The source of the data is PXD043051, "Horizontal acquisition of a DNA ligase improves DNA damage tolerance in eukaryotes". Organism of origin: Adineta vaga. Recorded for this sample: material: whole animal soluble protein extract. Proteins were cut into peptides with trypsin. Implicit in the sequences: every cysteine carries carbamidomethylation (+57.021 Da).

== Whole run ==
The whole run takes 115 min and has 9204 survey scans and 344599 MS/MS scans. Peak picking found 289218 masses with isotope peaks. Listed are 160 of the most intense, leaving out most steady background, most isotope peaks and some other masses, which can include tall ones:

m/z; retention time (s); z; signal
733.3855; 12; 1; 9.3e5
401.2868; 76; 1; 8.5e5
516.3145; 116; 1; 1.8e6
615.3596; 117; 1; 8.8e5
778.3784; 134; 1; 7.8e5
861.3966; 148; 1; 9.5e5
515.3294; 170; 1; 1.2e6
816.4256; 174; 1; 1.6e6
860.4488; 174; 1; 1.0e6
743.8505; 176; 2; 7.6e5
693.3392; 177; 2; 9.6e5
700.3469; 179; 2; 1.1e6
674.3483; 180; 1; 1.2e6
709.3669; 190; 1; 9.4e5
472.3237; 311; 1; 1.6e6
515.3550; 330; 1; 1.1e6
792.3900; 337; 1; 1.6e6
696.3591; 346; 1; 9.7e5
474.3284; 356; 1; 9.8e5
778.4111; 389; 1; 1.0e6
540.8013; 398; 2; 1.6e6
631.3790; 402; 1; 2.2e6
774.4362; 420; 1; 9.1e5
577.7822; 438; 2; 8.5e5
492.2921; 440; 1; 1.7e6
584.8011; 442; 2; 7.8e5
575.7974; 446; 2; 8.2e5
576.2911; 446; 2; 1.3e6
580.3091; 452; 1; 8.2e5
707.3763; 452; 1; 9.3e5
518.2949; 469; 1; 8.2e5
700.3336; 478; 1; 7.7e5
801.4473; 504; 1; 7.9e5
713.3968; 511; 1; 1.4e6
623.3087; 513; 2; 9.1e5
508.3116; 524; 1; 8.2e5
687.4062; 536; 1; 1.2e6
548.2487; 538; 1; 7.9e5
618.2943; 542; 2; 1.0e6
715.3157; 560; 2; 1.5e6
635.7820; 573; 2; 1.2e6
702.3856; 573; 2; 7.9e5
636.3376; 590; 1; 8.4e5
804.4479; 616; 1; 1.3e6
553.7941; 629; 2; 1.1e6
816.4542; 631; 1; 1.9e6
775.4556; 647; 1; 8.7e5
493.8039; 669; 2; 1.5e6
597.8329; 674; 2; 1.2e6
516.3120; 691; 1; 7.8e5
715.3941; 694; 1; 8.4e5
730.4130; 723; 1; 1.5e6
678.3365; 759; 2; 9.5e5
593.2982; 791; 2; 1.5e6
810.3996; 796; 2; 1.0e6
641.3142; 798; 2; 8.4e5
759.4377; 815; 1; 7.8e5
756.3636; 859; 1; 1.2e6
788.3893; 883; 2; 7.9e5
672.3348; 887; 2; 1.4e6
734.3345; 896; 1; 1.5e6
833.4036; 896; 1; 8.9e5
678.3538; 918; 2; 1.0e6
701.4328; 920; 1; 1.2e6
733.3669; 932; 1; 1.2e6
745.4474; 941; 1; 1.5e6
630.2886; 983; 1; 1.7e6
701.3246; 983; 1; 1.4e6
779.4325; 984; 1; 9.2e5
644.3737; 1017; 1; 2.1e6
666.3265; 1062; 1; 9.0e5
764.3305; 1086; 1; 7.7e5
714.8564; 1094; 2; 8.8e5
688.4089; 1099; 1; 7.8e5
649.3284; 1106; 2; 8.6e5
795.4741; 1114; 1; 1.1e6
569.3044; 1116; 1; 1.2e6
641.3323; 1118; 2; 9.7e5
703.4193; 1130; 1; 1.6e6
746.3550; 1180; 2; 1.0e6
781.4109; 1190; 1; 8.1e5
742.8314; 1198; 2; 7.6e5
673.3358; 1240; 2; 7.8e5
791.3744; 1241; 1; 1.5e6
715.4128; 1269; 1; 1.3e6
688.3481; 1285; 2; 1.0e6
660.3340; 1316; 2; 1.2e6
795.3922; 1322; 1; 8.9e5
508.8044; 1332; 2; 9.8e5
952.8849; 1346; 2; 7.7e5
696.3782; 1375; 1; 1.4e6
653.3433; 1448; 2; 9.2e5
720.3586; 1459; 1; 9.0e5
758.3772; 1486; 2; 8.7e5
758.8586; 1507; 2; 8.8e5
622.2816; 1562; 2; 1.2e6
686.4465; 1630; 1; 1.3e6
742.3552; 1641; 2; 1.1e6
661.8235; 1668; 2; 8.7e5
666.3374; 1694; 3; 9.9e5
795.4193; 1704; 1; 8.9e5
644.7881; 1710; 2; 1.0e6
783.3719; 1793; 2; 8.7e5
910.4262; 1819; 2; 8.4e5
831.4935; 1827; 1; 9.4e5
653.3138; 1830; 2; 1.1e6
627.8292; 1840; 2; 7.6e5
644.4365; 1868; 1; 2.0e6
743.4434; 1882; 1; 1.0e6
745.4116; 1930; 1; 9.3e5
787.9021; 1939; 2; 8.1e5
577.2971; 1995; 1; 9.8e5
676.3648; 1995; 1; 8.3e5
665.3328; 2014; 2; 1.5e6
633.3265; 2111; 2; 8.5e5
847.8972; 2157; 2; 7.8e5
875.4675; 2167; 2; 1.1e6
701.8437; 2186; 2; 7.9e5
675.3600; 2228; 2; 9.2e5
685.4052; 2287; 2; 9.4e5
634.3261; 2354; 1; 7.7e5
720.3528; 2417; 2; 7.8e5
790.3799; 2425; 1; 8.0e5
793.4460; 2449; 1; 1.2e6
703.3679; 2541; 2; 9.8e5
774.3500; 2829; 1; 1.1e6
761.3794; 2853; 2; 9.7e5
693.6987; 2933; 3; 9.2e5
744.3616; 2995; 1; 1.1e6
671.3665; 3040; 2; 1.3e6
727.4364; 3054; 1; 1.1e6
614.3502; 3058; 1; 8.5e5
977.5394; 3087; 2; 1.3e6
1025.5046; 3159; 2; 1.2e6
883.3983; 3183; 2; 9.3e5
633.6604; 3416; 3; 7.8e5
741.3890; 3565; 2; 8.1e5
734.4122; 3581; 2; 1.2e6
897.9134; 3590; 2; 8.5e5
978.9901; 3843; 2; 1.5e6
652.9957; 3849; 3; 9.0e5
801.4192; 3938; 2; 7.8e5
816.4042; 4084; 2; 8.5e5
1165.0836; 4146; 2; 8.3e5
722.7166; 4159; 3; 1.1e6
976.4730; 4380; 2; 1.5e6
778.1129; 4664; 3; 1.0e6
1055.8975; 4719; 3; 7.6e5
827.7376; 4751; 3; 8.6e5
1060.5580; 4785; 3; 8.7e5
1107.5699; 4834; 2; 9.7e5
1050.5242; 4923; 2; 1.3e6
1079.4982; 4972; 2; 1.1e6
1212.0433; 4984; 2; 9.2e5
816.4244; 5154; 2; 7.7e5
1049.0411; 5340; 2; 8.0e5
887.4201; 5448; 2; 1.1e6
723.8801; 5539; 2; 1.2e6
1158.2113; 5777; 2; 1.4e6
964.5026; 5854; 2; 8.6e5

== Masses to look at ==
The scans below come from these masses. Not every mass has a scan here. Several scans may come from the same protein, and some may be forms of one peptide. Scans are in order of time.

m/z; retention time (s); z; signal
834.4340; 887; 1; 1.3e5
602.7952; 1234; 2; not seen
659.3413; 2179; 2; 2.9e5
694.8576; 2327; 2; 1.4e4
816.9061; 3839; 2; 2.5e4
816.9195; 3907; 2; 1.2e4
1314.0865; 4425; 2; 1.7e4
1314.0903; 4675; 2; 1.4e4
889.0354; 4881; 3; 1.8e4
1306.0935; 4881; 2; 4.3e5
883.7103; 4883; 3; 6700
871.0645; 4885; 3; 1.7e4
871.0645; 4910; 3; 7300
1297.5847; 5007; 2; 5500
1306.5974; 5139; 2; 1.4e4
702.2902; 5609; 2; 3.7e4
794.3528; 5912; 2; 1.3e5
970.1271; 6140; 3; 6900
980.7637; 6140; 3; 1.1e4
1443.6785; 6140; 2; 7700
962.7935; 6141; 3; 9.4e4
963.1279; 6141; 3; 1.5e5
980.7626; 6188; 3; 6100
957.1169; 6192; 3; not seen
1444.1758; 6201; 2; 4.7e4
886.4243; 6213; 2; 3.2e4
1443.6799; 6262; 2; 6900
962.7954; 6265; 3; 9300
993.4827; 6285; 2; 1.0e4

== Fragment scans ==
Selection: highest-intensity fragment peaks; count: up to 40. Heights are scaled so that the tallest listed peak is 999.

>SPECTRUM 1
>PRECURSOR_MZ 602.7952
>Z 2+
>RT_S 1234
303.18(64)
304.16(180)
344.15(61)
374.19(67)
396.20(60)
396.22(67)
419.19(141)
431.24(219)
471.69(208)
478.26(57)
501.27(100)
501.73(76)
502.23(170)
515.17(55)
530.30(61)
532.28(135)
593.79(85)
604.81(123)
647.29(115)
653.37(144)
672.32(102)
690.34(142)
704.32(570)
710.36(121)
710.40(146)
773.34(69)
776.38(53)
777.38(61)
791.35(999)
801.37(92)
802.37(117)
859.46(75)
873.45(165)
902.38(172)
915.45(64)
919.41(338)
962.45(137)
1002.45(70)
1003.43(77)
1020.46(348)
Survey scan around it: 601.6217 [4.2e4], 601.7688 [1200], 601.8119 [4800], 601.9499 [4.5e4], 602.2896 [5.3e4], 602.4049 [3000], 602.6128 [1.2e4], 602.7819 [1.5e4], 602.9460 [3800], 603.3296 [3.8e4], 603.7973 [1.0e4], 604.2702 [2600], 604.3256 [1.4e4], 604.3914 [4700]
Labelled peaks: 304.16: y2 | 344.15: y6-NH3++ | 396.22: b4-H2O | 419.19: y3 | 501.27: b5 | 501.73: y9-H2O++ | 502.23: y9-NH3++ | 532.28: y4 | 593.79: parent-H2O++ | 647.29: y5 | 704.32: y6 | 773.34: y7-H2O | 791.35: y7 | 902.38: y8-NH3 | 919.41: y8 | 1002.45: y9-H2O | 1003.43: y9-NH3 | 1020.46: y9
Best candidate: ALTQSGDLDER, 99%

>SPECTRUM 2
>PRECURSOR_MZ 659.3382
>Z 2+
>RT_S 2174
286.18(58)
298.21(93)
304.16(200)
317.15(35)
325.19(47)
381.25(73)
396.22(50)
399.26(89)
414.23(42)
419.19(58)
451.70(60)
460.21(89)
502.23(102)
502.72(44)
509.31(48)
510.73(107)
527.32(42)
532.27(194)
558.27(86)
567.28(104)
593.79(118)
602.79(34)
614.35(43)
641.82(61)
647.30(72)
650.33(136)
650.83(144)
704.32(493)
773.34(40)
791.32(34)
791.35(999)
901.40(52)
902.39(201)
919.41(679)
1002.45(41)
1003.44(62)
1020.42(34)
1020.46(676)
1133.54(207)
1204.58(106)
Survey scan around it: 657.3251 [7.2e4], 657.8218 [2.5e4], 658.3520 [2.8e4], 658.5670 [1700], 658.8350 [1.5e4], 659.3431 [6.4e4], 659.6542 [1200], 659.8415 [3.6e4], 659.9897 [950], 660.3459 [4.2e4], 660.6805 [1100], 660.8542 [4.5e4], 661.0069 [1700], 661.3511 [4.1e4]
Against scan 1, the neutral mass is about 113.09 Da heavier. Recurring here: scan 1's y2, y3, y4, y5, y6, y7, y8 and y9. Moved by the same mass: that scan's b5 to 614.35 (b6 here).
Labelled peaks: 286.18: internal-ALT | 298.21: b3 | 304.16: y2 | 317.15: internal-TQS | 381.25: b4-H2O | 399.26: b4 | 414.23: internal-ALTQ | 419.19: y3 | 460.21: y8++ | 509.31: b5-H2O | 510.73: y9++ | 527.32: b5 | 532.27: y4 | 558.27: y10-H2O++ | 567.28: y10++ | 593.79: y11-H2O++ | 602.79: y11++ | 614.35: b6 | 647.30: y5 | 650.33: parent-H2O++ | 650.83: parent-H2O++ M+1 | 704.32: y6 | 773.34: y7-H2O | 791.35: y7 | 901.40: y8-H2O | 902.39: y8-NH3 | 919.41: y8 | 1002.45: y9-H2O | 1003.44: y9-NH3 | 1020.46: y9 | 1133.54: y10 | 1204.58: y11
Best candidate: IALTQSGDLDER, 99%

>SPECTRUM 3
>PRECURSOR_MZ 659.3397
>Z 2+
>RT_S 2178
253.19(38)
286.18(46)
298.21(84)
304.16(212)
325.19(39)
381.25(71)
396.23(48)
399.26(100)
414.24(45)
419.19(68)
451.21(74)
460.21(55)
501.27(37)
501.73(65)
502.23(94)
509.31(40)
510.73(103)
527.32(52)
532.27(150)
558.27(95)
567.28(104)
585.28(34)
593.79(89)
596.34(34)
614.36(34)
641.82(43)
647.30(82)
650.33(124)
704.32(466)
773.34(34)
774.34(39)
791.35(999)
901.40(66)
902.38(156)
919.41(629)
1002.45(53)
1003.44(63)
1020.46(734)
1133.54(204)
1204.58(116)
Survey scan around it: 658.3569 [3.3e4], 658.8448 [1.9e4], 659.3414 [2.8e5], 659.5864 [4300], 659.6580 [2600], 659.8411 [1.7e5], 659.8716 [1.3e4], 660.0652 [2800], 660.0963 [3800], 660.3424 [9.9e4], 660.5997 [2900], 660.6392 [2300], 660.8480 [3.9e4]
Same precursor as scan 2 and at about the same time. Recurring here: scan 2's y7, y8, y8++, y9, y9++, y10, y10++ and y11.
Labelled peaks: 286.18: internal-ALT | 298.21: b3 | 304.16: y2 | 381.25: b4-H2O | 399.26: b4 | 414.24: internal-ALTQ | 419.19: y3 | 451.21: y8-H2O++ | 460.21: y8++ | 501.73: y9-H2O++ | 502.23: y9-NH3++ | 509.31: b5-H2O | 510.73: y9++ | 527.32: b5 | 532.27: y4 | 558.27: y10-H2O++ | 567.28: y10++ | 593.79: y11-H2O++ | 596.34: b6-H2O | 614.36: b6 | 647.30: y5 | 650.33: parent-H2O++ | 704.32: y6 | 773.34: y7-H2O | 774.34: y7-NH3 | 791.35: y7 | 901.40: y8-H2O | 902.38: y8-NH3 | 919.41: y8 | 1002.45: y9-H2O | 1003.44: y9-NH3 | 1020.46: y9 | 1133.54: y10 | 1204.58: y11
Best candidate: IALTQSGDLDER, 99%

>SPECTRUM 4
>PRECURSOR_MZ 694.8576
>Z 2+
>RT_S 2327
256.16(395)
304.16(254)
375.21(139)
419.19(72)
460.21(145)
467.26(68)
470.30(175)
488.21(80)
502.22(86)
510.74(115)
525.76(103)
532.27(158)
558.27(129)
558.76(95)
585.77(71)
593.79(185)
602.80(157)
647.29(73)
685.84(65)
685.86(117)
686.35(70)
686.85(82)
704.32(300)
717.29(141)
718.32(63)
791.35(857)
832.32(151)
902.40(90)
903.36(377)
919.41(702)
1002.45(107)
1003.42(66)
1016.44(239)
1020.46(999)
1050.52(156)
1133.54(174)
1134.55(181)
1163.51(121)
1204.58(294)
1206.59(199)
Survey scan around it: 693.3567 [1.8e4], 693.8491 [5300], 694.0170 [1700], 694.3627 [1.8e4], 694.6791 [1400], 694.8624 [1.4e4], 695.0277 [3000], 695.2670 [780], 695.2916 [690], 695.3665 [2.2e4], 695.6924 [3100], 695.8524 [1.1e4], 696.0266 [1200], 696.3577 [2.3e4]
Relative to scan 3, this peptide measures about 71.04 Da heavier. The peaks in common include that scan's y6, y7, y8, y8++, y9, y9++, y10 and y11. Moved by the same mass, divided by the ion's charge: scan 3's b4 to 470.30 (b5 here), y10++ to 602.80 (y11++ here).
Labelled peaks: 256.16: b3 | 304.16: y2 | 419.19: y3 | 460.21: y8++ | 470.30: b5 | 502.22: y9-NH3++ | 510.74: y9++ | 532.27: y4 | 558.27: y10-H2O++ | 558.76: y10-NH3++ | 593.79: y11-H2O++ | 602.80: y11++ | 647.29: y5 | 685.84: parent-H2O++ | 686.35: parent-NH3++ | 686.85: parent-NH3++ M+1 | 704.32: y6 | 791.35: y7 | 919.41: y8 | 1002.45: y9-H2O | 1003.42: y9-NH3 | 1020.46: y9 | 1133.54: y10 | 1134.55: y10 M+1 | 1204.58: y11
Best candidate: AIALTQSGDLDER, 99%

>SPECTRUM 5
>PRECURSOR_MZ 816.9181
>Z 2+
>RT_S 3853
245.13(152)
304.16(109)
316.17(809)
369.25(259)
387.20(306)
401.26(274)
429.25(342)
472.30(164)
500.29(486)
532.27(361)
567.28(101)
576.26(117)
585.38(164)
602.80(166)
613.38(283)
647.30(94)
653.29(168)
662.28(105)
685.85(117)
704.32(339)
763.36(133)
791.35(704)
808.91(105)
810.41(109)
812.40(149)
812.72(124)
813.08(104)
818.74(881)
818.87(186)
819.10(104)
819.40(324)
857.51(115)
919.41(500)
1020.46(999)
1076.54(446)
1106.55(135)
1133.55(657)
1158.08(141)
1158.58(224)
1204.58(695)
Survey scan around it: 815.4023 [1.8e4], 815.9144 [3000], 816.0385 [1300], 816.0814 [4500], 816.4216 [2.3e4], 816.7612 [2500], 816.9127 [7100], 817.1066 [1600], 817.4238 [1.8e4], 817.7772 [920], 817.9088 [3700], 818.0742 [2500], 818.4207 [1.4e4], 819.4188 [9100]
Against scan 4, the neutral mass is about 244.12 Da heavier. The peaks in common include that scan's y5, y6, y7, y8, y9, y10, y11 and y11++. Moved by the same mass: that scan's b3 to 500.29 (b5 here).
Labelled peaks: 245.13: b2 | 304.16: y2 | 316.17: b3 | 369.25: internal-LAIA | 401.26: a4 | 429.25: b4 | 472.30: a5 | 500.29: b5 | 532.27: y4 | 567.28: y10++ | 585.38: a6 | 602.80: y11++ | 613.38: b6 | 647.30: y5 | 685.85: y13-H2O++ | 704.32: y6 | 791.35: y7 | 919.41: y8 | 1020.46: y9 | 1133.55: y10 | 1204.58: y11
Best candidate: MLAIALTQSGDLDER, 99%

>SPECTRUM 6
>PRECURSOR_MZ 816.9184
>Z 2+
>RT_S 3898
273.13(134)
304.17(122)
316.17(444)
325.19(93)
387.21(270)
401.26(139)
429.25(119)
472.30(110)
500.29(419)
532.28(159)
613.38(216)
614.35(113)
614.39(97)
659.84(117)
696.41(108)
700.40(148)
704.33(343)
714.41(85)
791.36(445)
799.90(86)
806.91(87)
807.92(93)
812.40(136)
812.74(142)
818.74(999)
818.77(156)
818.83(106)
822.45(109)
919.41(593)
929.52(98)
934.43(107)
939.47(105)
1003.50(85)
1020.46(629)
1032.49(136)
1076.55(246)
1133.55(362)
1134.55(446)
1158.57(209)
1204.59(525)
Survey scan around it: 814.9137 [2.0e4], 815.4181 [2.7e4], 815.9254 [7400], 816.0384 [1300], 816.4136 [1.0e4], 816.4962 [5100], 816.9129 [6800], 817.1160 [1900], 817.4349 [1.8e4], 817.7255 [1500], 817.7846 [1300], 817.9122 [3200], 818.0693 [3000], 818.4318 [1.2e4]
Same precursor as scan 5. The peaks in common include that scan's y2, y4, y6, y7, y8, y9, y10 and y11.
Labelled peaks: 304.17: y2 | 316.17: b3 | 401.26: a4 | 429.25: b4 | 472.30: a5 | 500.29: b5 | 532.28: y4 | 613.38: b6 | 696.41: b7-H2O | 704.33: y6 | 714.41: b7 | 791.36: y7 | 807.92: parent-H2O++ | 919.41: y8 | 929.52: b9 | 1020.46: y9 | 1133.55: y10 | 1134.55: y10 M+1 | 1204.59: y11
Best candidate: MLAIALTQSGDLDER, 99%

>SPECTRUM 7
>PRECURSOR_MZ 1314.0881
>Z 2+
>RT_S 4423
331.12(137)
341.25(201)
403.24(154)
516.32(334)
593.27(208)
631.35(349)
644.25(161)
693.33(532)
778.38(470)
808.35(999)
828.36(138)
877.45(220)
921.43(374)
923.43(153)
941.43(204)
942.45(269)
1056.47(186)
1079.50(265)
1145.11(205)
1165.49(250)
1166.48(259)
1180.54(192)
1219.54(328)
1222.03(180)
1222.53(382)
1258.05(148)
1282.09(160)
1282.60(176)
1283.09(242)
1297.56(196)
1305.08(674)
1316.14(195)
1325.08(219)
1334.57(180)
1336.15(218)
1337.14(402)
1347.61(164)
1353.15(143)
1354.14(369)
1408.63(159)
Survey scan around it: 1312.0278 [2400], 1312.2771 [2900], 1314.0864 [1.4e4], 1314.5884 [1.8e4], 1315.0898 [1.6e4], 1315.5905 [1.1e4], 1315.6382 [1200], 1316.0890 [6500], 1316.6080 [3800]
Labelled peaks: 516.32: b5 | 631.35: b6 | 693.33: y6 | 778.38: b7 | 808.35: y7 | 877.45: b8-CH4SO | 921.43: y8 | 923.43: b8-H2O | 941.43: b8 | 1056.47: b9 | 1079.50: y10 | 1165.49: y20++ | 1180.54: y11 | 1219.54: b10 | 1222.03: y21++ | 1222.53: y21++ M+1 | 1282.09: parent-CH4SO++ | 1305.08: parent-H2O++ | 1408.63: y13
Best candidate: LALAFDM[Oxidation]YDYNNTGTIDTNEMAK, 99%

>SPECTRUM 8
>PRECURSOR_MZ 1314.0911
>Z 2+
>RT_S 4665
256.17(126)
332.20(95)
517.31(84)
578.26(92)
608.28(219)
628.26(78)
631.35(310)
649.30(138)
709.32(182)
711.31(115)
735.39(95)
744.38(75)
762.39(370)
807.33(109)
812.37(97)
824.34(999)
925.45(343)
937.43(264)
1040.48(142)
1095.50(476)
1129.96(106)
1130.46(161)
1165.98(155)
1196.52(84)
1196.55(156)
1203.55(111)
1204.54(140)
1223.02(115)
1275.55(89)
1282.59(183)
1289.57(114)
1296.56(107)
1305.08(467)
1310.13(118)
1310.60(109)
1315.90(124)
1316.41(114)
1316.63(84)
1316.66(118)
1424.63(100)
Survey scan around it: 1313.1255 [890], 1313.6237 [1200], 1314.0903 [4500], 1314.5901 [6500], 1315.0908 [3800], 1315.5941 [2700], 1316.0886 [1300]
Labelled peaks: 256.17: internal-ALA | 332.20: internal-LAF | 608.28: y5 | 631.35: b6 | 709.32: y6 | 744.38: b7-H2O | 762.39: b7 | 807.33: y7-NH3 | 824.34: y7 | 925.45: b8 | 937.43: y8 | 1040.48: b9 | 1095.50: y10 | 1129.96: y19++ | 1130.46: y19++ M+1 | 1196.55: y11 | 1203.55: b10 | 1305.08: parent-H2O++ | 1310.60: y12 | 1424.63: y13
Best candidate: LALAFDMYDYNNTGTIDTNEM[Oxidation]AK, 98%

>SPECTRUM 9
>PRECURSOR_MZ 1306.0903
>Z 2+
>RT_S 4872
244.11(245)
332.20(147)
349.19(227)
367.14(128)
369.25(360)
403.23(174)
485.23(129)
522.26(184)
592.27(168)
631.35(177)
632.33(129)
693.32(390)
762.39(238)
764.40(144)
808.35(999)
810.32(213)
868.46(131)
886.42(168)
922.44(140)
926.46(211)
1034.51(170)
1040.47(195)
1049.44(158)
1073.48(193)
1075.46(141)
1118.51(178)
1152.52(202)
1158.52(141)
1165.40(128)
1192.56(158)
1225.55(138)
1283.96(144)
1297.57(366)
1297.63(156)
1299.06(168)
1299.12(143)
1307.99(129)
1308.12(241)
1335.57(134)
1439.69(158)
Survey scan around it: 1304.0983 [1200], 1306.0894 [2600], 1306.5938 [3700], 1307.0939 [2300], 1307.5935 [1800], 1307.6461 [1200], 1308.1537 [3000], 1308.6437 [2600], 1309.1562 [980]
Relative to scan 7, this peptide measures about 16.00 Da lighter. Recurring here: that scan's b6, y6 and y7. Shifted by that mass: that scan's b7 to 762.39, b9 to 1040.47.
Labelled peaks: 332.20: internal-LAF | 349.19: y3 | 369.25: b4 | 592.27: y5 | 631.35: b6 | 693.32: y6 | 762.39: b7 | 808.35: y7 | 1040.47: b9 | 1297.57: parent-NH3++
Best candidate: LALAFDMYDYNNTGTIDTNEMAK, 90%

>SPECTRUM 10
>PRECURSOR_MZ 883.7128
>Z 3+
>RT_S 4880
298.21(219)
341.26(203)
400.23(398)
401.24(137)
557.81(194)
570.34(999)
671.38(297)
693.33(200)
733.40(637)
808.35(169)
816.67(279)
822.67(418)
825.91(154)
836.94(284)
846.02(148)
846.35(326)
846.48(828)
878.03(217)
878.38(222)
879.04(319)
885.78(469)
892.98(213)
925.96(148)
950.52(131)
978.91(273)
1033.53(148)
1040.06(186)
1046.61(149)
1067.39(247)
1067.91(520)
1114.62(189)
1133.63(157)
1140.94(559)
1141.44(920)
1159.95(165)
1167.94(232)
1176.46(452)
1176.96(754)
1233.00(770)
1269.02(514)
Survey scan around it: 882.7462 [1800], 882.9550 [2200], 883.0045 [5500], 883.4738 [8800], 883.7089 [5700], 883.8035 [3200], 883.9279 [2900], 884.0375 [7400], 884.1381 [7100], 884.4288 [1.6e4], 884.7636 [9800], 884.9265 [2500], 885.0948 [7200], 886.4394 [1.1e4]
Labelled peaks: 298.21: b3 | 693.33: y6 | 808.35: y7 | 846.02: y22+++ | 846.35: y22+++ M+1 | 878.03: parent-NH3+++ | 1140.94: y19++ | 1141.44: y19++ M+1 | 1167.94: y20-NH3++ | 1176.46: y20++ | 1176.96: y20++ M+1 | 1233.00: y21++
Best candidate: LALAFDMYDYNNTGTIDTNEMAK plus a calcium ion in place of two protons (+37.947 Da), site not determined, 40%

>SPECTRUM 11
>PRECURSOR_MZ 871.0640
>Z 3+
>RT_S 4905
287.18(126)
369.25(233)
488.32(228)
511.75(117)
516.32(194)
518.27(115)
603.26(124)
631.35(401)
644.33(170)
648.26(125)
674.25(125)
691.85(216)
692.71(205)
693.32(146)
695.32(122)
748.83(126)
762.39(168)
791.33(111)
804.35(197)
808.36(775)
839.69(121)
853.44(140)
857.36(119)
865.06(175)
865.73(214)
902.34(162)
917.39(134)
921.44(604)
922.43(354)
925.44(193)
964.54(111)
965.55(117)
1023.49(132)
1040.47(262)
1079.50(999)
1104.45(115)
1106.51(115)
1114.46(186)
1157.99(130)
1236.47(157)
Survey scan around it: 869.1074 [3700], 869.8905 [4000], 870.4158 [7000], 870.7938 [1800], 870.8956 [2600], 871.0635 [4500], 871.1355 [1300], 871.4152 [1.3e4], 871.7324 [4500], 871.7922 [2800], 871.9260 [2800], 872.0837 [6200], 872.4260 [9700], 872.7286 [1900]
Same neutral mass as scan 9, in a different charge state. Recurring here: scan 9's b4, b6, b7, b9, y6 and y7.
Labelled peaks: 369.25: b4 | 488.32: a5 | 511.75: y9++ | 516.32: b5 | 631.35: b6 | 693.32: y6 | 762.39: b7 | 791.33: y7-NH3 | 808.36: y7 | 865.06: parent-H2O+++ | 921.44: y8 | 925.44: b8 | 1040.47: b9 | 1079.50: y10
Best candidate: LALAFDMYDYNNTGTIDTNEMAK, 99%

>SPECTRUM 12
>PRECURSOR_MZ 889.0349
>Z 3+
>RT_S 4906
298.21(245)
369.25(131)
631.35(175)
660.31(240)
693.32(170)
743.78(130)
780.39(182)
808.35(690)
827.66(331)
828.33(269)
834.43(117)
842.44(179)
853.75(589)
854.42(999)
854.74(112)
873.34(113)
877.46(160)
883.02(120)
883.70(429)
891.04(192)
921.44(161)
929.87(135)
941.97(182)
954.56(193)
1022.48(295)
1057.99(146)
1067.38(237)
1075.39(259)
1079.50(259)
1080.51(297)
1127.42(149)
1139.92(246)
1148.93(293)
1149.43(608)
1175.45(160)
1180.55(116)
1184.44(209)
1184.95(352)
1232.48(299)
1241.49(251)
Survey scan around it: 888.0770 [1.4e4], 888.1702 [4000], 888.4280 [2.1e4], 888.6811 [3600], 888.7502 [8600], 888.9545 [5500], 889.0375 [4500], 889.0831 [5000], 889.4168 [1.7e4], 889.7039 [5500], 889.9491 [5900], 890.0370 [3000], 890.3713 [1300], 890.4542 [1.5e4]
Labelled peaks: 298.21: b3 | 369.25: b4 | 631.35: b6 | 693.32: y6 | 808.35: y7 | 827.66: y21+++ | 883.02: parent-H2O+++ | 921.44: y8 | 1022.48: y9 | 1075.39: y18++ | 1079.50: y10 | 1080.51: y10 M+1 | 1139.92: y19-H2O++ | 1148.93: y19++ | 1149.43: y19++ M+1 | 1175.45: y20-H2O++ | 1180.55: y11 | 1184.44: y20++ | 1184.95: y20++ M+1 | 1232.48: y21-NH3++
Best candidate: LALAFDM[Oxidation]YDYNNTGTIDTNEMAK with a calcium ion in place of two protons (+37.947 Da) (unlocalised), 40%

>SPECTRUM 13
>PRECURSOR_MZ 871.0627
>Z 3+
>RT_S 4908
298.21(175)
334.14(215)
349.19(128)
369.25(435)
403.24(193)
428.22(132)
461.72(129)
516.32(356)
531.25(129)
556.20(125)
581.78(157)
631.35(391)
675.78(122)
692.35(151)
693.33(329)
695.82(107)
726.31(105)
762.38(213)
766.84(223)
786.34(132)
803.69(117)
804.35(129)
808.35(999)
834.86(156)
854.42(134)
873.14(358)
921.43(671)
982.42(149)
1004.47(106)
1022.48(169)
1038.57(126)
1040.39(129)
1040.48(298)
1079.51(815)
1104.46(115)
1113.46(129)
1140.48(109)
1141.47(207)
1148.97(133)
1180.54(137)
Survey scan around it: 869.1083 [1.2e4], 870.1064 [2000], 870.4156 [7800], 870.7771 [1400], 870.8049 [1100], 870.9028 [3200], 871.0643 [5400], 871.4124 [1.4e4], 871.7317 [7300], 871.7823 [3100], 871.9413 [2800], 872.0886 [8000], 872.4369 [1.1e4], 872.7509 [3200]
Same neutral mass as scan 9, at another charge. Shared peaks include that scan's b4, b6, b7, b9, y3, y6 and y7.
Labelled peaks: 298.21: b3 | 334.14: internal-AFD | 349.19: y3 | 369.25: b4 | 516.32: b5 | 531.25: y10-H2O++ | 556.20: internal-YDYN | 581.78: y11-H2O++ | 631.35: b6 | 693.33: y6 | 695.82: y13-H2O++ | 762.38: b7 | 786.34: y14++ | 808.35: y7 | 834.86: y15-H2O++ | 921.43: y8 | 982.42: y17-NH3++ | 1004.47: y9-H2O | 1022.48: y9 | 1040.48: b9 | 1079.51: y10 | 1113.46: y19-NH3++ | 1148.97: y20-NH3++ | 1180.54: y11
Best candidate: LALAFDMYDYNNTGTIDTNEMAK, 99%

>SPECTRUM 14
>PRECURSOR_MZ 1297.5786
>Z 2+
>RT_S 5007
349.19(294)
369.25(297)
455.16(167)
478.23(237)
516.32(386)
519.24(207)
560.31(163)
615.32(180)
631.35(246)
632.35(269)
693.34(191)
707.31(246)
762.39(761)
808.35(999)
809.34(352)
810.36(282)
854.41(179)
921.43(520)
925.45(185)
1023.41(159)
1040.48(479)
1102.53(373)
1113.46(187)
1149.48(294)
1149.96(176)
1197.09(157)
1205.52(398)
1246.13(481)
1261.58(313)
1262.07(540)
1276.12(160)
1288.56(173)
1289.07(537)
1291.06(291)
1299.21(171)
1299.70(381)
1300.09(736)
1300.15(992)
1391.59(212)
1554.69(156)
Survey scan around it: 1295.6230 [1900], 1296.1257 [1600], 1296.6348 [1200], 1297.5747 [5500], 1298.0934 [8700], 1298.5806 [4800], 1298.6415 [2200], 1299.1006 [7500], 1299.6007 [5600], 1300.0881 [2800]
Labelled peaks: 349.19: y3 | 369.25: b4 | 478.23: y4 | 516.32: b5 | 631.35: b6 | 762.39: b7 | 808.35: y7 | 921.43: y8 | 925.45: b8 | 1040.48: b9 | 1113.46: y19++ | 1205.52: y21++ | 1288.56: parent-H2O++ | 1289.07: parent-NH3++ | 1391.59: y13 | 1554.69: y14
Best candidate: LALAFDMYDYN[Ammonia-loss]NTGTIDTNEMAK, 35% / LALAFDMYDYNN[Ammonia-loss]TGTIDTNEMAK, 35%
Localization is not certain.

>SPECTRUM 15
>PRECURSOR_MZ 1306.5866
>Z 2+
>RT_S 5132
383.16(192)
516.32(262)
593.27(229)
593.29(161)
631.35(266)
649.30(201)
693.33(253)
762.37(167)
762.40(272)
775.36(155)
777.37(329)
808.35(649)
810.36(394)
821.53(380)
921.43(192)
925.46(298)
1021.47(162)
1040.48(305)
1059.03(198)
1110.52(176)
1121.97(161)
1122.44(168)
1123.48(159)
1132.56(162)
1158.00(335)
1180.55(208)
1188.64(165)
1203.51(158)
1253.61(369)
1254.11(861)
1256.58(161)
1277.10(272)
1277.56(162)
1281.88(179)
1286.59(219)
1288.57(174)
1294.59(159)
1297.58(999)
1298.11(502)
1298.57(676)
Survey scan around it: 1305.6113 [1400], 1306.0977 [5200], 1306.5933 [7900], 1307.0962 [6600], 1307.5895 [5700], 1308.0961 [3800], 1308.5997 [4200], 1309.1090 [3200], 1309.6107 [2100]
Labelled peaks: 516.32: b5 | 631.35: b6 | 693.33: y6 | 762.40: b7 | 808.35: y7 | 921.43: y8 | 925.46: b8 | 1040.48: b9 | 1121.97: y19++ | 1180.55: y11 | 1277.56: y12-NH3 | 1294.59: y12 | 1297.58: parent-NH3++
Best candidate: LALAFDMYDYNNTGTIDTNEMAK selected as M+1, 75% / LALAFDMYDYN[Deamidated]NTGTIDTNEMAK, 15%
Deamidation and a 13C precursor both add about 1 Da.

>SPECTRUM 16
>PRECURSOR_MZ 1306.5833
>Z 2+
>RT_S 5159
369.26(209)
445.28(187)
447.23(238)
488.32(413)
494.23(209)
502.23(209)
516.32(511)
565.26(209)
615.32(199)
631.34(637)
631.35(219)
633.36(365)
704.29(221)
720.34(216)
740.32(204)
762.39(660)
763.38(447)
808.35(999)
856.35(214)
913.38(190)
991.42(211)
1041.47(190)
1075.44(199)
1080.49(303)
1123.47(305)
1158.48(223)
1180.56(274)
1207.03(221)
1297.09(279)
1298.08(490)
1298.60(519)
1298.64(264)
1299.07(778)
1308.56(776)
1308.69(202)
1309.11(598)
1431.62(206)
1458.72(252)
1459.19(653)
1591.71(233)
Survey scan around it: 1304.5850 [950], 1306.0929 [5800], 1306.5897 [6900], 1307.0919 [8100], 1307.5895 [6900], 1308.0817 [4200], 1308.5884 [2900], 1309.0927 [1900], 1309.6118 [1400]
Labelled peaks: 369.26: b4 | 447.23: internal-LAFD | 516.32: b5 | 631.34: b6 | 762.39: b7 | 808.35: y7 | 991.42: y17++ | 1180.56: y11 | 1298.08: parent-NH3++
Best candidate: LALAFDMYDYNN[Deamidated]TGTIDTNEMAK, 25% / LALAFDMYDYNNTGTIDTNEMAK selected as M+1, 15% / LALAFDMYDYN[Deamidated]NTGTIDTNEMAK, 10%

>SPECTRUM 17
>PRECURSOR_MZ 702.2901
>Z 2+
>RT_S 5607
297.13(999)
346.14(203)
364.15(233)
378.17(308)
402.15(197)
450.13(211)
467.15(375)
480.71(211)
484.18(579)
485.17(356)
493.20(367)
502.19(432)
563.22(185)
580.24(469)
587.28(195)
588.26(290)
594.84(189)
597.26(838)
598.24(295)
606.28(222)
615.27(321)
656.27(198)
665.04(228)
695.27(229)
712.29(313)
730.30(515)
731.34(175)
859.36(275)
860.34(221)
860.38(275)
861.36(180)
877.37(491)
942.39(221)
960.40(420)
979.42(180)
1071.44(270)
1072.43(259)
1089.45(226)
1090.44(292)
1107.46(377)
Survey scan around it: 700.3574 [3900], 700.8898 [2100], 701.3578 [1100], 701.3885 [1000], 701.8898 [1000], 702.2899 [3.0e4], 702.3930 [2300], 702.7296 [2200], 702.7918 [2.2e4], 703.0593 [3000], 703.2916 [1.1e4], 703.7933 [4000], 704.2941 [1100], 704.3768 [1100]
Labelled peaks: 297.13: y2 | 346.14: internal-DFT-H2O | 364.15: internal-DFT | 378.17: internal-FTE | 484.18: b5-H2O | 485.17: b5-NH3 | 493.20: internal-DFTE | 502.19: b5 | 587.28: a6 | 597.26: b6-H2O | 598.24: b6-NH3 | 615.27: b6 | 656.27: y5-H2O | 712.29: b7-H2O | 730.30: b7 | 859.36: b8-H2O | 860.34: b8-NH3 | 877.37: b8 | 960.40: b9-H2O | 1089.45: b10-H2O | 1090.44: b10-NH3 | 1107.46: b10
Best candidate: DNNGTIDFTEFM, 90%

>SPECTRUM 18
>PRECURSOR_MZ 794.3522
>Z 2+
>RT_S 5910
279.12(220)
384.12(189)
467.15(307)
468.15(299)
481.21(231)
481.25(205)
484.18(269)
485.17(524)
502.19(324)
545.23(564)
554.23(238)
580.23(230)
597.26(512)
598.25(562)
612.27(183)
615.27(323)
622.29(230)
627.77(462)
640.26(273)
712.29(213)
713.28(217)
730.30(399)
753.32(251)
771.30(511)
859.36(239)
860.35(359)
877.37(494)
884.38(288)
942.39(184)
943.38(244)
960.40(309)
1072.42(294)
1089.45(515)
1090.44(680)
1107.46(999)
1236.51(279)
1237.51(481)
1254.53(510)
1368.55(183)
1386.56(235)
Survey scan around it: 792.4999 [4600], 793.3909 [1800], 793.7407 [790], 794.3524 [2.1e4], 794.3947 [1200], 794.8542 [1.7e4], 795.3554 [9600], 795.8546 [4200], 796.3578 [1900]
Compared with scan 17, the neutral mass is about 184.12 Da heavier. Shared peaks include that scan's b5, b6, b7, b8 and b10. Moved by the same mass: scan 17's y2 to 481.25 (y4 here).
Labelled peaks: 279.12: internal-FM | 384.12: b4-NH3 | 481.25: y4 | 484.18: b5-H2O | 502.19: b5 | 597.26: b6-H2O | 615.27: b6 | 712.29: b7-H2O | 713.28: b7-NH3 | 730.30: b7 | 859.36: b8-H2O | 877.37: b8 | 960.40: b9-H2O | 1089.45: b10-H2O | 1090.44: b10-NH3 | 1107.46: b10 | 1236.51: b11-H2O | 1237.51: b11-NH3 | 1254.53: b11 | 1368.55: b12-NH3
Best candidate: DNNGTIDFTEFMLA, 90%

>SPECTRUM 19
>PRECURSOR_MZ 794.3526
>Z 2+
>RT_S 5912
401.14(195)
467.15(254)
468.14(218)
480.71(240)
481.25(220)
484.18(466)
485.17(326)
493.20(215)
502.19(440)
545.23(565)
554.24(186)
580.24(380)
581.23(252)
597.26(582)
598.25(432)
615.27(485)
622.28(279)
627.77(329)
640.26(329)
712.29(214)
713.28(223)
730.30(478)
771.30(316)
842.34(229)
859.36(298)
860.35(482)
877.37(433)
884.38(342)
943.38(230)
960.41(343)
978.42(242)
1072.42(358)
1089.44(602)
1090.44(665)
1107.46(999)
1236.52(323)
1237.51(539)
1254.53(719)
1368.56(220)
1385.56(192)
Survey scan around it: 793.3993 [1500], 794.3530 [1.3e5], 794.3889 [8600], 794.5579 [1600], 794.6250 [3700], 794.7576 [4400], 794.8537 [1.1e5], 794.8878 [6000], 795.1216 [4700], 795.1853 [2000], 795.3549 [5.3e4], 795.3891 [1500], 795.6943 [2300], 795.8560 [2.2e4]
The same precursor as scan 18 and at about the same time. Shared peaks include scan 18's b5, b6, b7, b8, b10, b11 and y4.
Labelled peaks: 401.14: b4 | 481.25: y4 | 484.18: b5-H2O | 502.19: b5 | 597.26: b6-H2O | 615.27: b6 | 712.29: b7-H2O | 713.28: b7-NH3 | 730.30: b7 | 859.36: b8-H2O | 877.37: b8 | 960.41: b9-H2O | 978.42: b9 | 1089.44: b10-H2O | 1090.44: b10-H2O M+1 | 1107.46: b10 | 1236.52: b11-H2O | 1237.51: b11-NH3 | 1254.53: b11 | 1385.56: b12
Best candidate: DNNGTIDFTEFMLA, 99%

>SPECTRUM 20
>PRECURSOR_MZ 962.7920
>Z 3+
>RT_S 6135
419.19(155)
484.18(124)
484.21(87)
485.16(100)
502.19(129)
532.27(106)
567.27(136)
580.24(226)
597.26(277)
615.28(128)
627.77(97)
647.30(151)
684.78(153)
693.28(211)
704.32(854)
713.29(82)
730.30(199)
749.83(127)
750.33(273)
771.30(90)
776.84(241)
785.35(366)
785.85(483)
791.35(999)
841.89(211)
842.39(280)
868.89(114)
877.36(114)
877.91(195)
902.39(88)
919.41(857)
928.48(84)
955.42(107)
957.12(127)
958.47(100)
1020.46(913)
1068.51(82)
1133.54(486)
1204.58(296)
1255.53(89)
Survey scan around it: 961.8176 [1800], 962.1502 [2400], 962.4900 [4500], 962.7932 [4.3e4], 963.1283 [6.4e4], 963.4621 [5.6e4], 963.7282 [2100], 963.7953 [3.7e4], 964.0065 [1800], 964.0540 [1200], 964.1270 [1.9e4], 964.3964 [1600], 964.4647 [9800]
Against scan 6, the neutral mass is about 1253.53 Da heavier. Recurring here: that scan's y4, y6, y7, y8, y9, y10 and y11.
Labelled peaks: 419.19: y3 | 484.18: b5-H2O | 485.16: b5-NH3 | 502.19: b5 | 532.27: y4 | 567.27: y10++ | 597.26: b6-H2O | 615.28: b6 | 647.30: y5 | 704.32: y6 | 730.30: b7 | 791.35: y7 | 877.36: b8 | 902.39: y8-NH3 | 919.41: y8 | 957.12: parent-NH3+++ | 1020.46: y9 | 1133.54: y10 | 1204.58: y11
Best candidate: DNNGTIDFTEFMLAIALTQSGDLDER, 99%

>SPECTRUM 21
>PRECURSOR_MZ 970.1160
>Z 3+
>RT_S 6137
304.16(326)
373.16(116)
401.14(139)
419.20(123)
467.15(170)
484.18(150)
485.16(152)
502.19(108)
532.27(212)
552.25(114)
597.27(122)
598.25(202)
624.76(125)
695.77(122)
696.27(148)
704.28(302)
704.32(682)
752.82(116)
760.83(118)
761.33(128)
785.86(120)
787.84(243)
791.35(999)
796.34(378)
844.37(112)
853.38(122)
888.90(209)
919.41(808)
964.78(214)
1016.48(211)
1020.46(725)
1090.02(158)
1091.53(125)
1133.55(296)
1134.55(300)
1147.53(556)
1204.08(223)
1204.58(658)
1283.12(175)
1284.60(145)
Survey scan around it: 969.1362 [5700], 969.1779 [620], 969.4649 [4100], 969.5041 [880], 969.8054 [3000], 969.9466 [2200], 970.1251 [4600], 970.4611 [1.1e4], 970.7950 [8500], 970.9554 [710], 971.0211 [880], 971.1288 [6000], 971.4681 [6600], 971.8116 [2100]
Compared with scan 20, this peptide measures about 21.97 Da heavier. The peaks in common include that scan's y3, y4, y6, y7, y8, y9, y10 and y11.
Labelled peaks: 304.16: y2 | 401.14: b4 | 419.20: y3 | 484.18: b5-H2O | 485.16: b5-NH3 | 502.19: b5 | 532.27: y4 | 597.27: b6-H2O | 598.25: b6-NH3 | 704.32: y6 | 791.35: y7 | 919.41: y8 | 1016.48: y18++ | 1020.46: y9 | 1090.02: y19++ | 1133.55: y10 | 1134.55: y10 M+1 | 1147.53: y20++ | 1204.08: y21++ | 1204.58: y11 | 1283.12: y23++
Best candidate: DNNGTIDFTEFMLAIALTQSGDLDER plus a sodium ion in place of a proton (+21.982 Da), site not determined, 90%

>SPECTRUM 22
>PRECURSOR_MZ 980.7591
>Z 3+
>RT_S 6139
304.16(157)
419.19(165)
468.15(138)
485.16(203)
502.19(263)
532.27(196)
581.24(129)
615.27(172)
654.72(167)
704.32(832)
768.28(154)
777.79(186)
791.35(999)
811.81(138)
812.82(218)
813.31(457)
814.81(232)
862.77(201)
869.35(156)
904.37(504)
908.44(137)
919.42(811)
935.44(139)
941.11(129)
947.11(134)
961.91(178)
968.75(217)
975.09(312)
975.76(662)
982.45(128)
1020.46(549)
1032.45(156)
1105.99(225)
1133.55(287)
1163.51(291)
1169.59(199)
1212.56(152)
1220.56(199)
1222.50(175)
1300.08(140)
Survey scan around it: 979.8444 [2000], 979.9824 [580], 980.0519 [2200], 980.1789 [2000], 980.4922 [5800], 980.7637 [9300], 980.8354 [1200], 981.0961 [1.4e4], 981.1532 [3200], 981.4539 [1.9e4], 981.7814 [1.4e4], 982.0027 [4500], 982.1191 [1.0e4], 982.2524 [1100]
Labelled peaks: 304.16: y2 | 419.19: y3 | 485.16: b5-NH3 | 502.19: b5 | 532.27: y4 | 615.27: b6 | 704.32: y6 | 791.35: y7 | 919.42: y8 | 975.09: parent-NH3+++ | 1020.46: y9 | 1032.45: y18++ | 1105.99: y19++ | 1133.55: y10 | 1163.51: y20++
Best candidate: DNNGTIDFTEFM[Oxidation]LAIALTQSGDLDER with a calcium ion in place of two protons (+37.947 Da) (unlocalised), 40%

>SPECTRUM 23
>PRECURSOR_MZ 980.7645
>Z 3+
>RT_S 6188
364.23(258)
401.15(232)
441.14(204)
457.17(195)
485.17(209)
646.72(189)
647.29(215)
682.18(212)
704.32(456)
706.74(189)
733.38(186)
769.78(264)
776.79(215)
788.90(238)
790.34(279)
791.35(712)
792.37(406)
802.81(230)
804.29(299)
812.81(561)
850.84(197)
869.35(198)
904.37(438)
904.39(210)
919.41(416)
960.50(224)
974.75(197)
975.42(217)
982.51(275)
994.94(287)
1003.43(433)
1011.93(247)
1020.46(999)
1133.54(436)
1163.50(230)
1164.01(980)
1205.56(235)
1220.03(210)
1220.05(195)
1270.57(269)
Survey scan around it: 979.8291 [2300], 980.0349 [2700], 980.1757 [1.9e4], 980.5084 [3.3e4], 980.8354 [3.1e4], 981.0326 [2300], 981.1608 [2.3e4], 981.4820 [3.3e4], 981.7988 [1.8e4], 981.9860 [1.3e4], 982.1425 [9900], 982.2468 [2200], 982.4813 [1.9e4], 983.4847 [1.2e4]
Labelled peaks: 401.15: b4 | 485.17: b5-NH3 | 647.29: y5 | 704.32: y6 | 791.35: y7 | 919.41: y8 | 974.75: parent-H2O+++ | 1003.43: y9-NH3 | 1020.46: y9 | 1133.54: y10 | 1163.50: y20++ | 1220.05: y21++ | 1270.57: y22++
Best candidate: DNNGTIDFTEFM[Oxidation]LAIALTQSGDLDER with a potassium ion in place of a proton (+37.956 Da) (unlocalised), 40%

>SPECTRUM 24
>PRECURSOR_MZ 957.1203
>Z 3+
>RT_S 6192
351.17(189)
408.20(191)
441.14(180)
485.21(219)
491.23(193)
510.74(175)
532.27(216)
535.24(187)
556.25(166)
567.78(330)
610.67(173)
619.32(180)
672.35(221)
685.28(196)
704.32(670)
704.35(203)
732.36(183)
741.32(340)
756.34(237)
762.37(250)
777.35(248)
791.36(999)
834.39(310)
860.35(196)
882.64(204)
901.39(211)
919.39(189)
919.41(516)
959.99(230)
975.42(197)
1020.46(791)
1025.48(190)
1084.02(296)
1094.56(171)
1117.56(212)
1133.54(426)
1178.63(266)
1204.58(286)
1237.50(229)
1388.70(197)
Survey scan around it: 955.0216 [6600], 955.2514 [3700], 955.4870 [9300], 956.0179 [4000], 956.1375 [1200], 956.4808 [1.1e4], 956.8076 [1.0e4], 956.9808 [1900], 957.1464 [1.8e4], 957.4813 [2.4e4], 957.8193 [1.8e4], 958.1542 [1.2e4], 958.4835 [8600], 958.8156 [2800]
Labelled peaks: 532.27: y4 | 704.32: y6 | 791.36: y7 | 860.35: b8 | 919.41: y8 | 1020.46: y9 | 1133.54: y10 | 1204.58: y11 | 1237.50: b11 | 1388.70: y13
Best candidate: DN[Ammonia-loss]NGTIDFTEFMLAIALTQSGDLDER, 20% / DNN[Ammonia-loss]GTIDFTEFMLAIALTQSGDLDER, 20%
Localization is not certain.

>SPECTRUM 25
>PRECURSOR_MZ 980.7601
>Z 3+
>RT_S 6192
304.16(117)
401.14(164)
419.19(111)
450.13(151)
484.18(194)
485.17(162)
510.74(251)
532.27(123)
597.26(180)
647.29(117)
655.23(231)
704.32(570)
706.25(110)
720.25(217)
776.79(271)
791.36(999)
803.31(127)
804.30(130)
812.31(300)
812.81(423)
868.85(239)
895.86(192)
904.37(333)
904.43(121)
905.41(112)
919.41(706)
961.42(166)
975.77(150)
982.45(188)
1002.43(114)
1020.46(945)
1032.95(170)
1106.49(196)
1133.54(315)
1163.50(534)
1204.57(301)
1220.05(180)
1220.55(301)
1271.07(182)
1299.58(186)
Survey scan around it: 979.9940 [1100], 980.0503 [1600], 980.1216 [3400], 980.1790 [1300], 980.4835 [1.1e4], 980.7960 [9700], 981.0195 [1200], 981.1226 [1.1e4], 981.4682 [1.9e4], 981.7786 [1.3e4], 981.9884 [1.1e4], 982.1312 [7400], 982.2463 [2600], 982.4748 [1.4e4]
Relative to scan 20, the neutral mass is about 53.90 Da heavier. The peaks in common include that scan's y4, y5, y6, y7, y8, y9, y10 and y11.
Labelled peaks: 304.16: y2 | 401.14: b4 | 419.19: y3 | 484.18: b5-H2O | 485.17: b5-NH3 | 510.74: y9++ | 532.27: y4 | 597.26: b6-H2O | 647.29: y5 | 704.32: y6 | 791.36: y7 | 919.41: y8 | 1002.43: y9-H2O | 1020.46: y9 | 1133.54: y10 | 1163.50: y20++ | 1204.57: y11 | 1220.05: y21++ | 1220.55: y21++ M+1
Best candidate: DNNGTIDFTEFM[Oxidation]LAIALTQSGDLDER and a calcium ion in place of two protons (+37.947 Da), position not fixed by the fragments, 90%

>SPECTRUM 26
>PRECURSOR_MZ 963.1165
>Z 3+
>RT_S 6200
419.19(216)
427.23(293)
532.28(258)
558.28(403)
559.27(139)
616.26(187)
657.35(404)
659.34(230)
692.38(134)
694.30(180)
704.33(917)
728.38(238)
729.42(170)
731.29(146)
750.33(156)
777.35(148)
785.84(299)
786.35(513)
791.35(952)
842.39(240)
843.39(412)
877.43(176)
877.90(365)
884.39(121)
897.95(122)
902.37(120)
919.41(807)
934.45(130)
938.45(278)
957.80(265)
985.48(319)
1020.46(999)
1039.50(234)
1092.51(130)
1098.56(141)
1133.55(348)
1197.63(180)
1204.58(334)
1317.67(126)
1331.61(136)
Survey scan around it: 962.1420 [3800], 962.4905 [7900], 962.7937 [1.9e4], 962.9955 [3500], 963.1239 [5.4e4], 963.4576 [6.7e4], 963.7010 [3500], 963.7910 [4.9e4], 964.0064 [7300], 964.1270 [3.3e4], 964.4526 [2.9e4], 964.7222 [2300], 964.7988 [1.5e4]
Compared with scan 20, this peptide measures about 0.97 Da heavier. The peaks in common include scan 20's y3, y4, y6, y7, y8, y9, y10 and y11. Shifted by that mass: scan 20's b6 to 616.26, b7 to 731.29.
Labelled peaks: 419.19: y3 | 532.28: y4 | 558.28: y10-H2O++ | 616.26: b6 | 659.34: y12++ | 704.33: y6 | 731.29: b7 | 791.35: y7 | 919.41: y8 | 1020.46: y9 | 1133.55: y10 | 1204.58: y11 | 1317.67: y12
Best candidate: DNN[Deamidated]GTIDFTEFMLAIALTQSGDLDER, 75% / DN[Deamidated]NGTIDFTEFMLAIALTQSGDLDER, 15%
Localization is not certain.

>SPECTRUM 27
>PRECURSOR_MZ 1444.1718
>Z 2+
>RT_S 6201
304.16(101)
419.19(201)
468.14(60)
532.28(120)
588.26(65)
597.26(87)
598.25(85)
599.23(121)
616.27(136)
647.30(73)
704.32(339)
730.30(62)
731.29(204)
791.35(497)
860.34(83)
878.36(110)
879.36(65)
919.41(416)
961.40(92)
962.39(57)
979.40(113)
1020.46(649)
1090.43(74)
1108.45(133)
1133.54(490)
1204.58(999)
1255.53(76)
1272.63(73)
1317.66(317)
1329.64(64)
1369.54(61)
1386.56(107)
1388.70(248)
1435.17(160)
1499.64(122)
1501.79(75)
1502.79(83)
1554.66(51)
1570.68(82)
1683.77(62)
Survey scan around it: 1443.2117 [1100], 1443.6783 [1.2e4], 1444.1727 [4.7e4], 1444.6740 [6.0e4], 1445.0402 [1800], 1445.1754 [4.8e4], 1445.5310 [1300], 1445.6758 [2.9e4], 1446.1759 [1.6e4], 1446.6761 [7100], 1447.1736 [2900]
Relative to scan 20, the neutral mass is about 0.97 Da heavier. Recurring here: that scan's y4, y5, y6, y7, y8, y9, y10 and y11. Moved by the same mass: that scan's b6 to 616.27, b7 to 731.29.
Labelled peaks: 304.16: y2 | 419.19: y3 | 532.28: y4 | 588.26: a6 | 598.25: b6-H2O | 599.23: b6-NH3 | 616.27: b6 | 647.30: y5 | 704.32: y6 | 731.29: b7 | 791.35: y7 | 860.34: b8-H2O | 878.36: b8 | 919.41: y8 | 961.40: b9-H2O | 962.39: b9-NH3 | 979.40: b9 | 1020.46: y9 | 1090.43: b10-H2O | 1108.45: b10 | 1133.54: y10 | 1204.58: y11 | 1255.53: b11 | 1317.66: y12 | 1329.64: y24++ | 1369.54: b12-NH3 | 1386.56: b12 | 1388.70: y13 | 1435.17: parent-H2O++ | 1499.64: b13 | 1501.79: y14 | 1502.79: y14 M+1 | 1570.68: b14 | 1683.77: b15
Best candidate: DNN[Deamidated]GTIDFTEFMLAIALTQSGDLDER, 85% / DN[Deamidated]NGTIDFTEFMLAIALTQSGDLDER, 10%
Localization is not certain.

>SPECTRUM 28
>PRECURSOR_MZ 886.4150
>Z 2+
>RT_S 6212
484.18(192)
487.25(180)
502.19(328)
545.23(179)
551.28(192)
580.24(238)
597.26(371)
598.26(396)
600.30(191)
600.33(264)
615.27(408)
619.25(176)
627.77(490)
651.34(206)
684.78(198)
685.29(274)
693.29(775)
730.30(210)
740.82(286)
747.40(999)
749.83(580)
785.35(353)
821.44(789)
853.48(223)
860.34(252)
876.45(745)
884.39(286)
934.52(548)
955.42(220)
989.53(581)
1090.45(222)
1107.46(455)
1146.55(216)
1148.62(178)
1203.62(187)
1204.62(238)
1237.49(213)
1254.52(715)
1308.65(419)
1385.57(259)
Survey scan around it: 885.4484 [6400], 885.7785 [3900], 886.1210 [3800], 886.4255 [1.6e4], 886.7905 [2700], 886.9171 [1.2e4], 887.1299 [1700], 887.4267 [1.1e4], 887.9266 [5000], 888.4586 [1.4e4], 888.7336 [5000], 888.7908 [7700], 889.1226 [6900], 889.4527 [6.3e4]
Relative to scan 19, the neutral mass is about 184.12 Da heavier. Recurring here: scan 19's b5, b6, b7, b10, b11 and b12.
Labelled peaks: 484.18: b5-H2O | 502.19: b5 | 597.26: b6-H2O | 615.27: b6 | 730.30: b7 | 860.34: b8-NH3 | 1107.46: b10 | 1237.49: b11-NH3 | 1254.52: b11 | 1385.57: b12
Best candidate: DNNGTIDFTEFMLAIA, 90%

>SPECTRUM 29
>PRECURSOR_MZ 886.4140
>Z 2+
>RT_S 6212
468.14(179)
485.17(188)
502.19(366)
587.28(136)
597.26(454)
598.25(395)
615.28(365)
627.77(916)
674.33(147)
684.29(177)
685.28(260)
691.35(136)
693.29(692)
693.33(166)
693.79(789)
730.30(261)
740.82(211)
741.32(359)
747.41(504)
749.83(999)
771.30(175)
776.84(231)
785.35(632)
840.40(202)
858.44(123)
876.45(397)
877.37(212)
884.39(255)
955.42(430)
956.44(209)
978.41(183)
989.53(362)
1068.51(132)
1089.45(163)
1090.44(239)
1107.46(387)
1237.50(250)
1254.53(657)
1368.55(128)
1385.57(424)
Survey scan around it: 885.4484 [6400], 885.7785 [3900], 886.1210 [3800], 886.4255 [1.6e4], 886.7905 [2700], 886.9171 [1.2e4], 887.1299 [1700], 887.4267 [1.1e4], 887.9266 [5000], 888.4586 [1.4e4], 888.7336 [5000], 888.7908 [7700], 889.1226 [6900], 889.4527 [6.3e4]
The same precursor as scan 28 and at about the same time. The peaks in common include scan 28's b5, b6, b7, b10, b11 and b12.
Labelled peaks: 485.17: b5-NH3 | 502.19: b5 | 587.28: a6 | 597.26: b6-H2O | 598.25: b6-NH3 | 615.28: b6 | 730.30: b7 | 877.37: b8 | 978.41: b9 | 1089.45: b10-H2O | 1090.44: b10-NH3 | 1107.46: b10 | 1237.50: b11-NH3 | 1254.53: b11 | 1368.55: b12-NH3 | 1385.57: b12
Best candidate: DNNGTIDFTEFMLAIA, 99%

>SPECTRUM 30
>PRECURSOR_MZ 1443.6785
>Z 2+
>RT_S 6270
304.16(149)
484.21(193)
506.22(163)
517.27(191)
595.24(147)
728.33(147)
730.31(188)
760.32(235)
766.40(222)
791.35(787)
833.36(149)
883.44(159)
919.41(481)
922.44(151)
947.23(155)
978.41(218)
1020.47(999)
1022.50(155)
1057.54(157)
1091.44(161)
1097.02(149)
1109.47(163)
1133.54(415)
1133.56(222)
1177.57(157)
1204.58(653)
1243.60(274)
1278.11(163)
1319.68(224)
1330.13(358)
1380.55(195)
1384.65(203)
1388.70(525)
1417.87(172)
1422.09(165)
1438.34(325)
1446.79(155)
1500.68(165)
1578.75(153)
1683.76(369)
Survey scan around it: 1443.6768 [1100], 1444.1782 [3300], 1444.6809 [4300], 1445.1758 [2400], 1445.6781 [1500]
The same neutral mass as scan 20, at another charge, but 2 min later. Shared peaks include scan 20's b7, y7, y8, y9, y10 and y11.
Labelled peaks: 304.16: y2 | 730.31: b7 | 791.35: y7 | 919.41: y8 | 978.41: b9 | 1020.47: y9 | 1133.54: y10 | 1204.58: y11 | 1243.60: y22++ | 1388.70: y13
Best candidate: DNNGTIDFTEFMLAIALTQSGDLDER, 90%

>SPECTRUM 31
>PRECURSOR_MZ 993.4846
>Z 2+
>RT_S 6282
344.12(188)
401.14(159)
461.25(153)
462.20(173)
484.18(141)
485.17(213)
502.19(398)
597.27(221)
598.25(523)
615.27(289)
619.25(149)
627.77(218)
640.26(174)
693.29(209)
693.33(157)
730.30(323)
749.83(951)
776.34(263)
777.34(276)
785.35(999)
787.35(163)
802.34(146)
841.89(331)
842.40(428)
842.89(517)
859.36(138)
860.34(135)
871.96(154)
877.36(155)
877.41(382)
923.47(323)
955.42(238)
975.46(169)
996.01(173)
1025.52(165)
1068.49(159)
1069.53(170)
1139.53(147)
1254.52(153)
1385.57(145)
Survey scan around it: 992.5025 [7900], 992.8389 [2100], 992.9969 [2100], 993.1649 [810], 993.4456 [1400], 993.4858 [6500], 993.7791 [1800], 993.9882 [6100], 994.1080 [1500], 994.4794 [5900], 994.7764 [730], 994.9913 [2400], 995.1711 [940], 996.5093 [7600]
Relative to scan 28, this peptide measures about 214.14 Da heavier. Recurring here: scan 28's b5, b6, b7, b11 and b12.
Labelled peaks: 344.12: b3 | 401.14: b4 | 484.18: b5-H2O | 485.17: b5-NH3 | 502.19: b5 | 597.27: b6-H2O | 598.25: b6-NH3 | 615.27: b6 | 730.30: b7 | 859.36: b8-H2O | 860.34: b8-NH3 | 877.36: b8 | 1254.52: b11 | 1385.57: b12
Best candidate: DNNGTIDFTEFMLAIALT, 90%

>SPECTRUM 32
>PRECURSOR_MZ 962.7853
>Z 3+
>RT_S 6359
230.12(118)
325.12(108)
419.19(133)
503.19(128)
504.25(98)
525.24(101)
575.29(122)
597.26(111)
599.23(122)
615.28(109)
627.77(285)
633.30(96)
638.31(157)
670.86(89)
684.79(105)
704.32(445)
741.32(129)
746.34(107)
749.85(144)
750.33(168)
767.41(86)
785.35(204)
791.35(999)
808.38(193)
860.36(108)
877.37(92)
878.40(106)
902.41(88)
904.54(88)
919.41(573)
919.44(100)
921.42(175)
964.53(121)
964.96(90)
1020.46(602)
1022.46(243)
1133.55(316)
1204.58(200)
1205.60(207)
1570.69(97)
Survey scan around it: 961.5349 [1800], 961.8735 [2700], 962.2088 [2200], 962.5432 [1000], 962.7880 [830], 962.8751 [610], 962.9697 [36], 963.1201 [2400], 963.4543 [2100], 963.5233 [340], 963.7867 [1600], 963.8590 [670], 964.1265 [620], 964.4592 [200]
The same neutral mass as scan 30, at another charge. The peaks in common include that scan's y7, y8, y9, y10 and y11.
Labelled peaks: 419.19: y3 | 525.24: internal-FTEF | 597.26: b6-H2O | 615.28: b6 | 704.32: y6 | 791.35: y7 | 877.37: b8 | 919.41: y8 | 1020.46: y9 | 1133.55: y10 | 1204.58: y11 | 1205.60: y11 M+1
Best candidate: DNNGTIDFTEFMLAIALTQSGDLDER, 90%

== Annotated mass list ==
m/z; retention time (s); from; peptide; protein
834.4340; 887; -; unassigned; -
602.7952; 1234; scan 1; ALTQSGDLDER; EF-hand domain-containing protein (A0A813V7W7)
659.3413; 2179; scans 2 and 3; IALTQSGDLDER; EF-hand domain-containing protein (A0A813V7W7)
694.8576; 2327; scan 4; AIALTQSGDLDER; EF-hand domain-containing protein (A0A813V7W7)
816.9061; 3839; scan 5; MLAIALTQSGDLDER; EF-hand domain-containing protein (A0A813V7W7)
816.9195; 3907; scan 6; MLAIALTQSGDLDER; EF-hand domain-containing protein (A0A813V7W7)
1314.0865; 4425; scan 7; LALAFDM[Oxidation]YDYNNTGTIDTNEMAK; EF-hand domain-containing protein (A0A813V7W7)
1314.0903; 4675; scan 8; LALAFDMYDYNNTGTIDTNEM[Oxidation]AK; EF-hand domain-containing protein (A0A813V7W7)
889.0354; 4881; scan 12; LALAFDM[Oxidation]YDYNNTGTIDTNEMAK with a calcium ion in place of two protons (+37.947 Da); the site is not settled (only a guess); EF-hand domain-containing protein (A0A813V7W7), if the peptide is right
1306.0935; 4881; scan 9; LALAFDMYDYNNTGTIDTNEMAK; EF-hand domain-containing protein (A0A813V7W7)
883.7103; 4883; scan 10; LALAFDMYDYNNTGTIDTNEMAK plus a calcium ion in place of two protons (+37.947 Da), site not determined (only a guess); EF-hand domain-containing protein (A0A813V7W7), if the peptide is right
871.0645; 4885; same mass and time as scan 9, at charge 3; LALAFDMYDYNNTGTIDTNEMAK; EF-hand domain-containing protein (A0A813V7W7)
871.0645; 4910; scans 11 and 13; LALAFDMYDYNNTGTIDTNEMAK; EF-hand domain-containing protein (A0A813V7W7)
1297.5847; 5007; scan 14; LALAFDMYDYN[Ammonia-loss]NTGTIDTNEMAK (only a guess); EF-hand domain-containing protein (A0A813V7W7), if the peptide is right
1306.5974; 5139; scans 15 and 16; LALAFDMYDYNNTGTIDTNEMAK selected as M+1 (uncertain); EF-hand domain-containing protein (A0A813V7W7)
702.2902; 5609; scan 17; DNNGTIDFTEFM; EF-hand domain-containing protein (A0A813V7W7)
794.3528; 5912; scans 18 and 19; DNNGTIDFTEFMLA; EF-hand domain-containing protein (A0A813V7W7)
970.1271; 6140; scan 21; DNNGTIDFTEFMLAIALTQSGDLDER + a sodium ion in place of a proton (+21.982 Da) (site open); EF-hand domain-containing protein (A0A813V7W7)
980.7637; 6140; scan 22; DNNGTIDFTEFM[Oxidation]LAIALTQSGDLDER with a calcium ion in place of two protons (+37.947 Da); the site is not settled (only a guess); EF-hand domain-containing protein (A0A813V7W7), if the peptide is right
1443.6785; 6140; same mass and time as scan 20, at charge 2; DNNGTIDFTEFMLAIALTQSGDLDER; EF-hand domain-containing protein (A0A813V7W7)
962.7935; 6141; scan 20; DNNGTIDFTEFMLAIALTQSGDLDER; EF-hand domain-containing protein (A0A813V7W7)
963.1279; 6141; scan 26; DNN[Deamidated]GTIDFTEFMLAIALTQSGDLDER (site uncertain); EF-hand domain-containing protein (A0A813V7W7)
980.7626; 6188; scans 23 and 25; DNNGTIDFTEFM[Oxidation]LAIALTQSGDLDER with a calcium ion in place of two protons (+37.947 Da); the site is not settled; EF-hand domain-containing protein (A0A813V7W7)
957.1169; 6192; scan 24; DN[Ammonia-loss]NGTIDFTEFMLAIALTQSGDLDER (only a guess); EF-hand domain-containing protein (A0A813V7W7), if the peptide is right
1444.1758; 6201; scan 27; DNN[Deamidated]GTIDFTEFMLAIALTQSGDLDER (site uncertain); EF-hand domain-containing protein (A0A813V7W7)
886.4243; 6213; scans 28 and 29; DNNGTIDFTEFMLAIA; EF-hand domain-containing protein (A0A813V7W7)
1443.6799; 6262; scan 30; DNNGTIDFTEFMLAIALTQSGDLDER; EF-hand domain-containing protein (A0A813V7W7)
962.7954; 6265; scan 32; DNNGTIDFTEFMLAIALTQSGDLDER; EF-hand domain-containing protein (A0A813V7W7)
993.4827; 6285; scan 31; DNNGTIDFTEFMLAIALT; EF-hand domain-containing protein (A0A813V7W7)

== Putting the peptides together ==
- Scans 1, 2, 3, 4, 5, 6, 7, 8, 9, 11, 13, 15, 17, 18, 19, 20, 21, 25, 26, 27, 28, 29, 30, 31 and 32: 10 peptides of EF-hand domain-containing protein (EDS130_LOCUS6691, A0A813V7W7, Adineta ricciae). These scans cover residues 81-129 of its 214 residues. Scans 10, 12, 14, 16, 22, 23 and 24 may belong here too.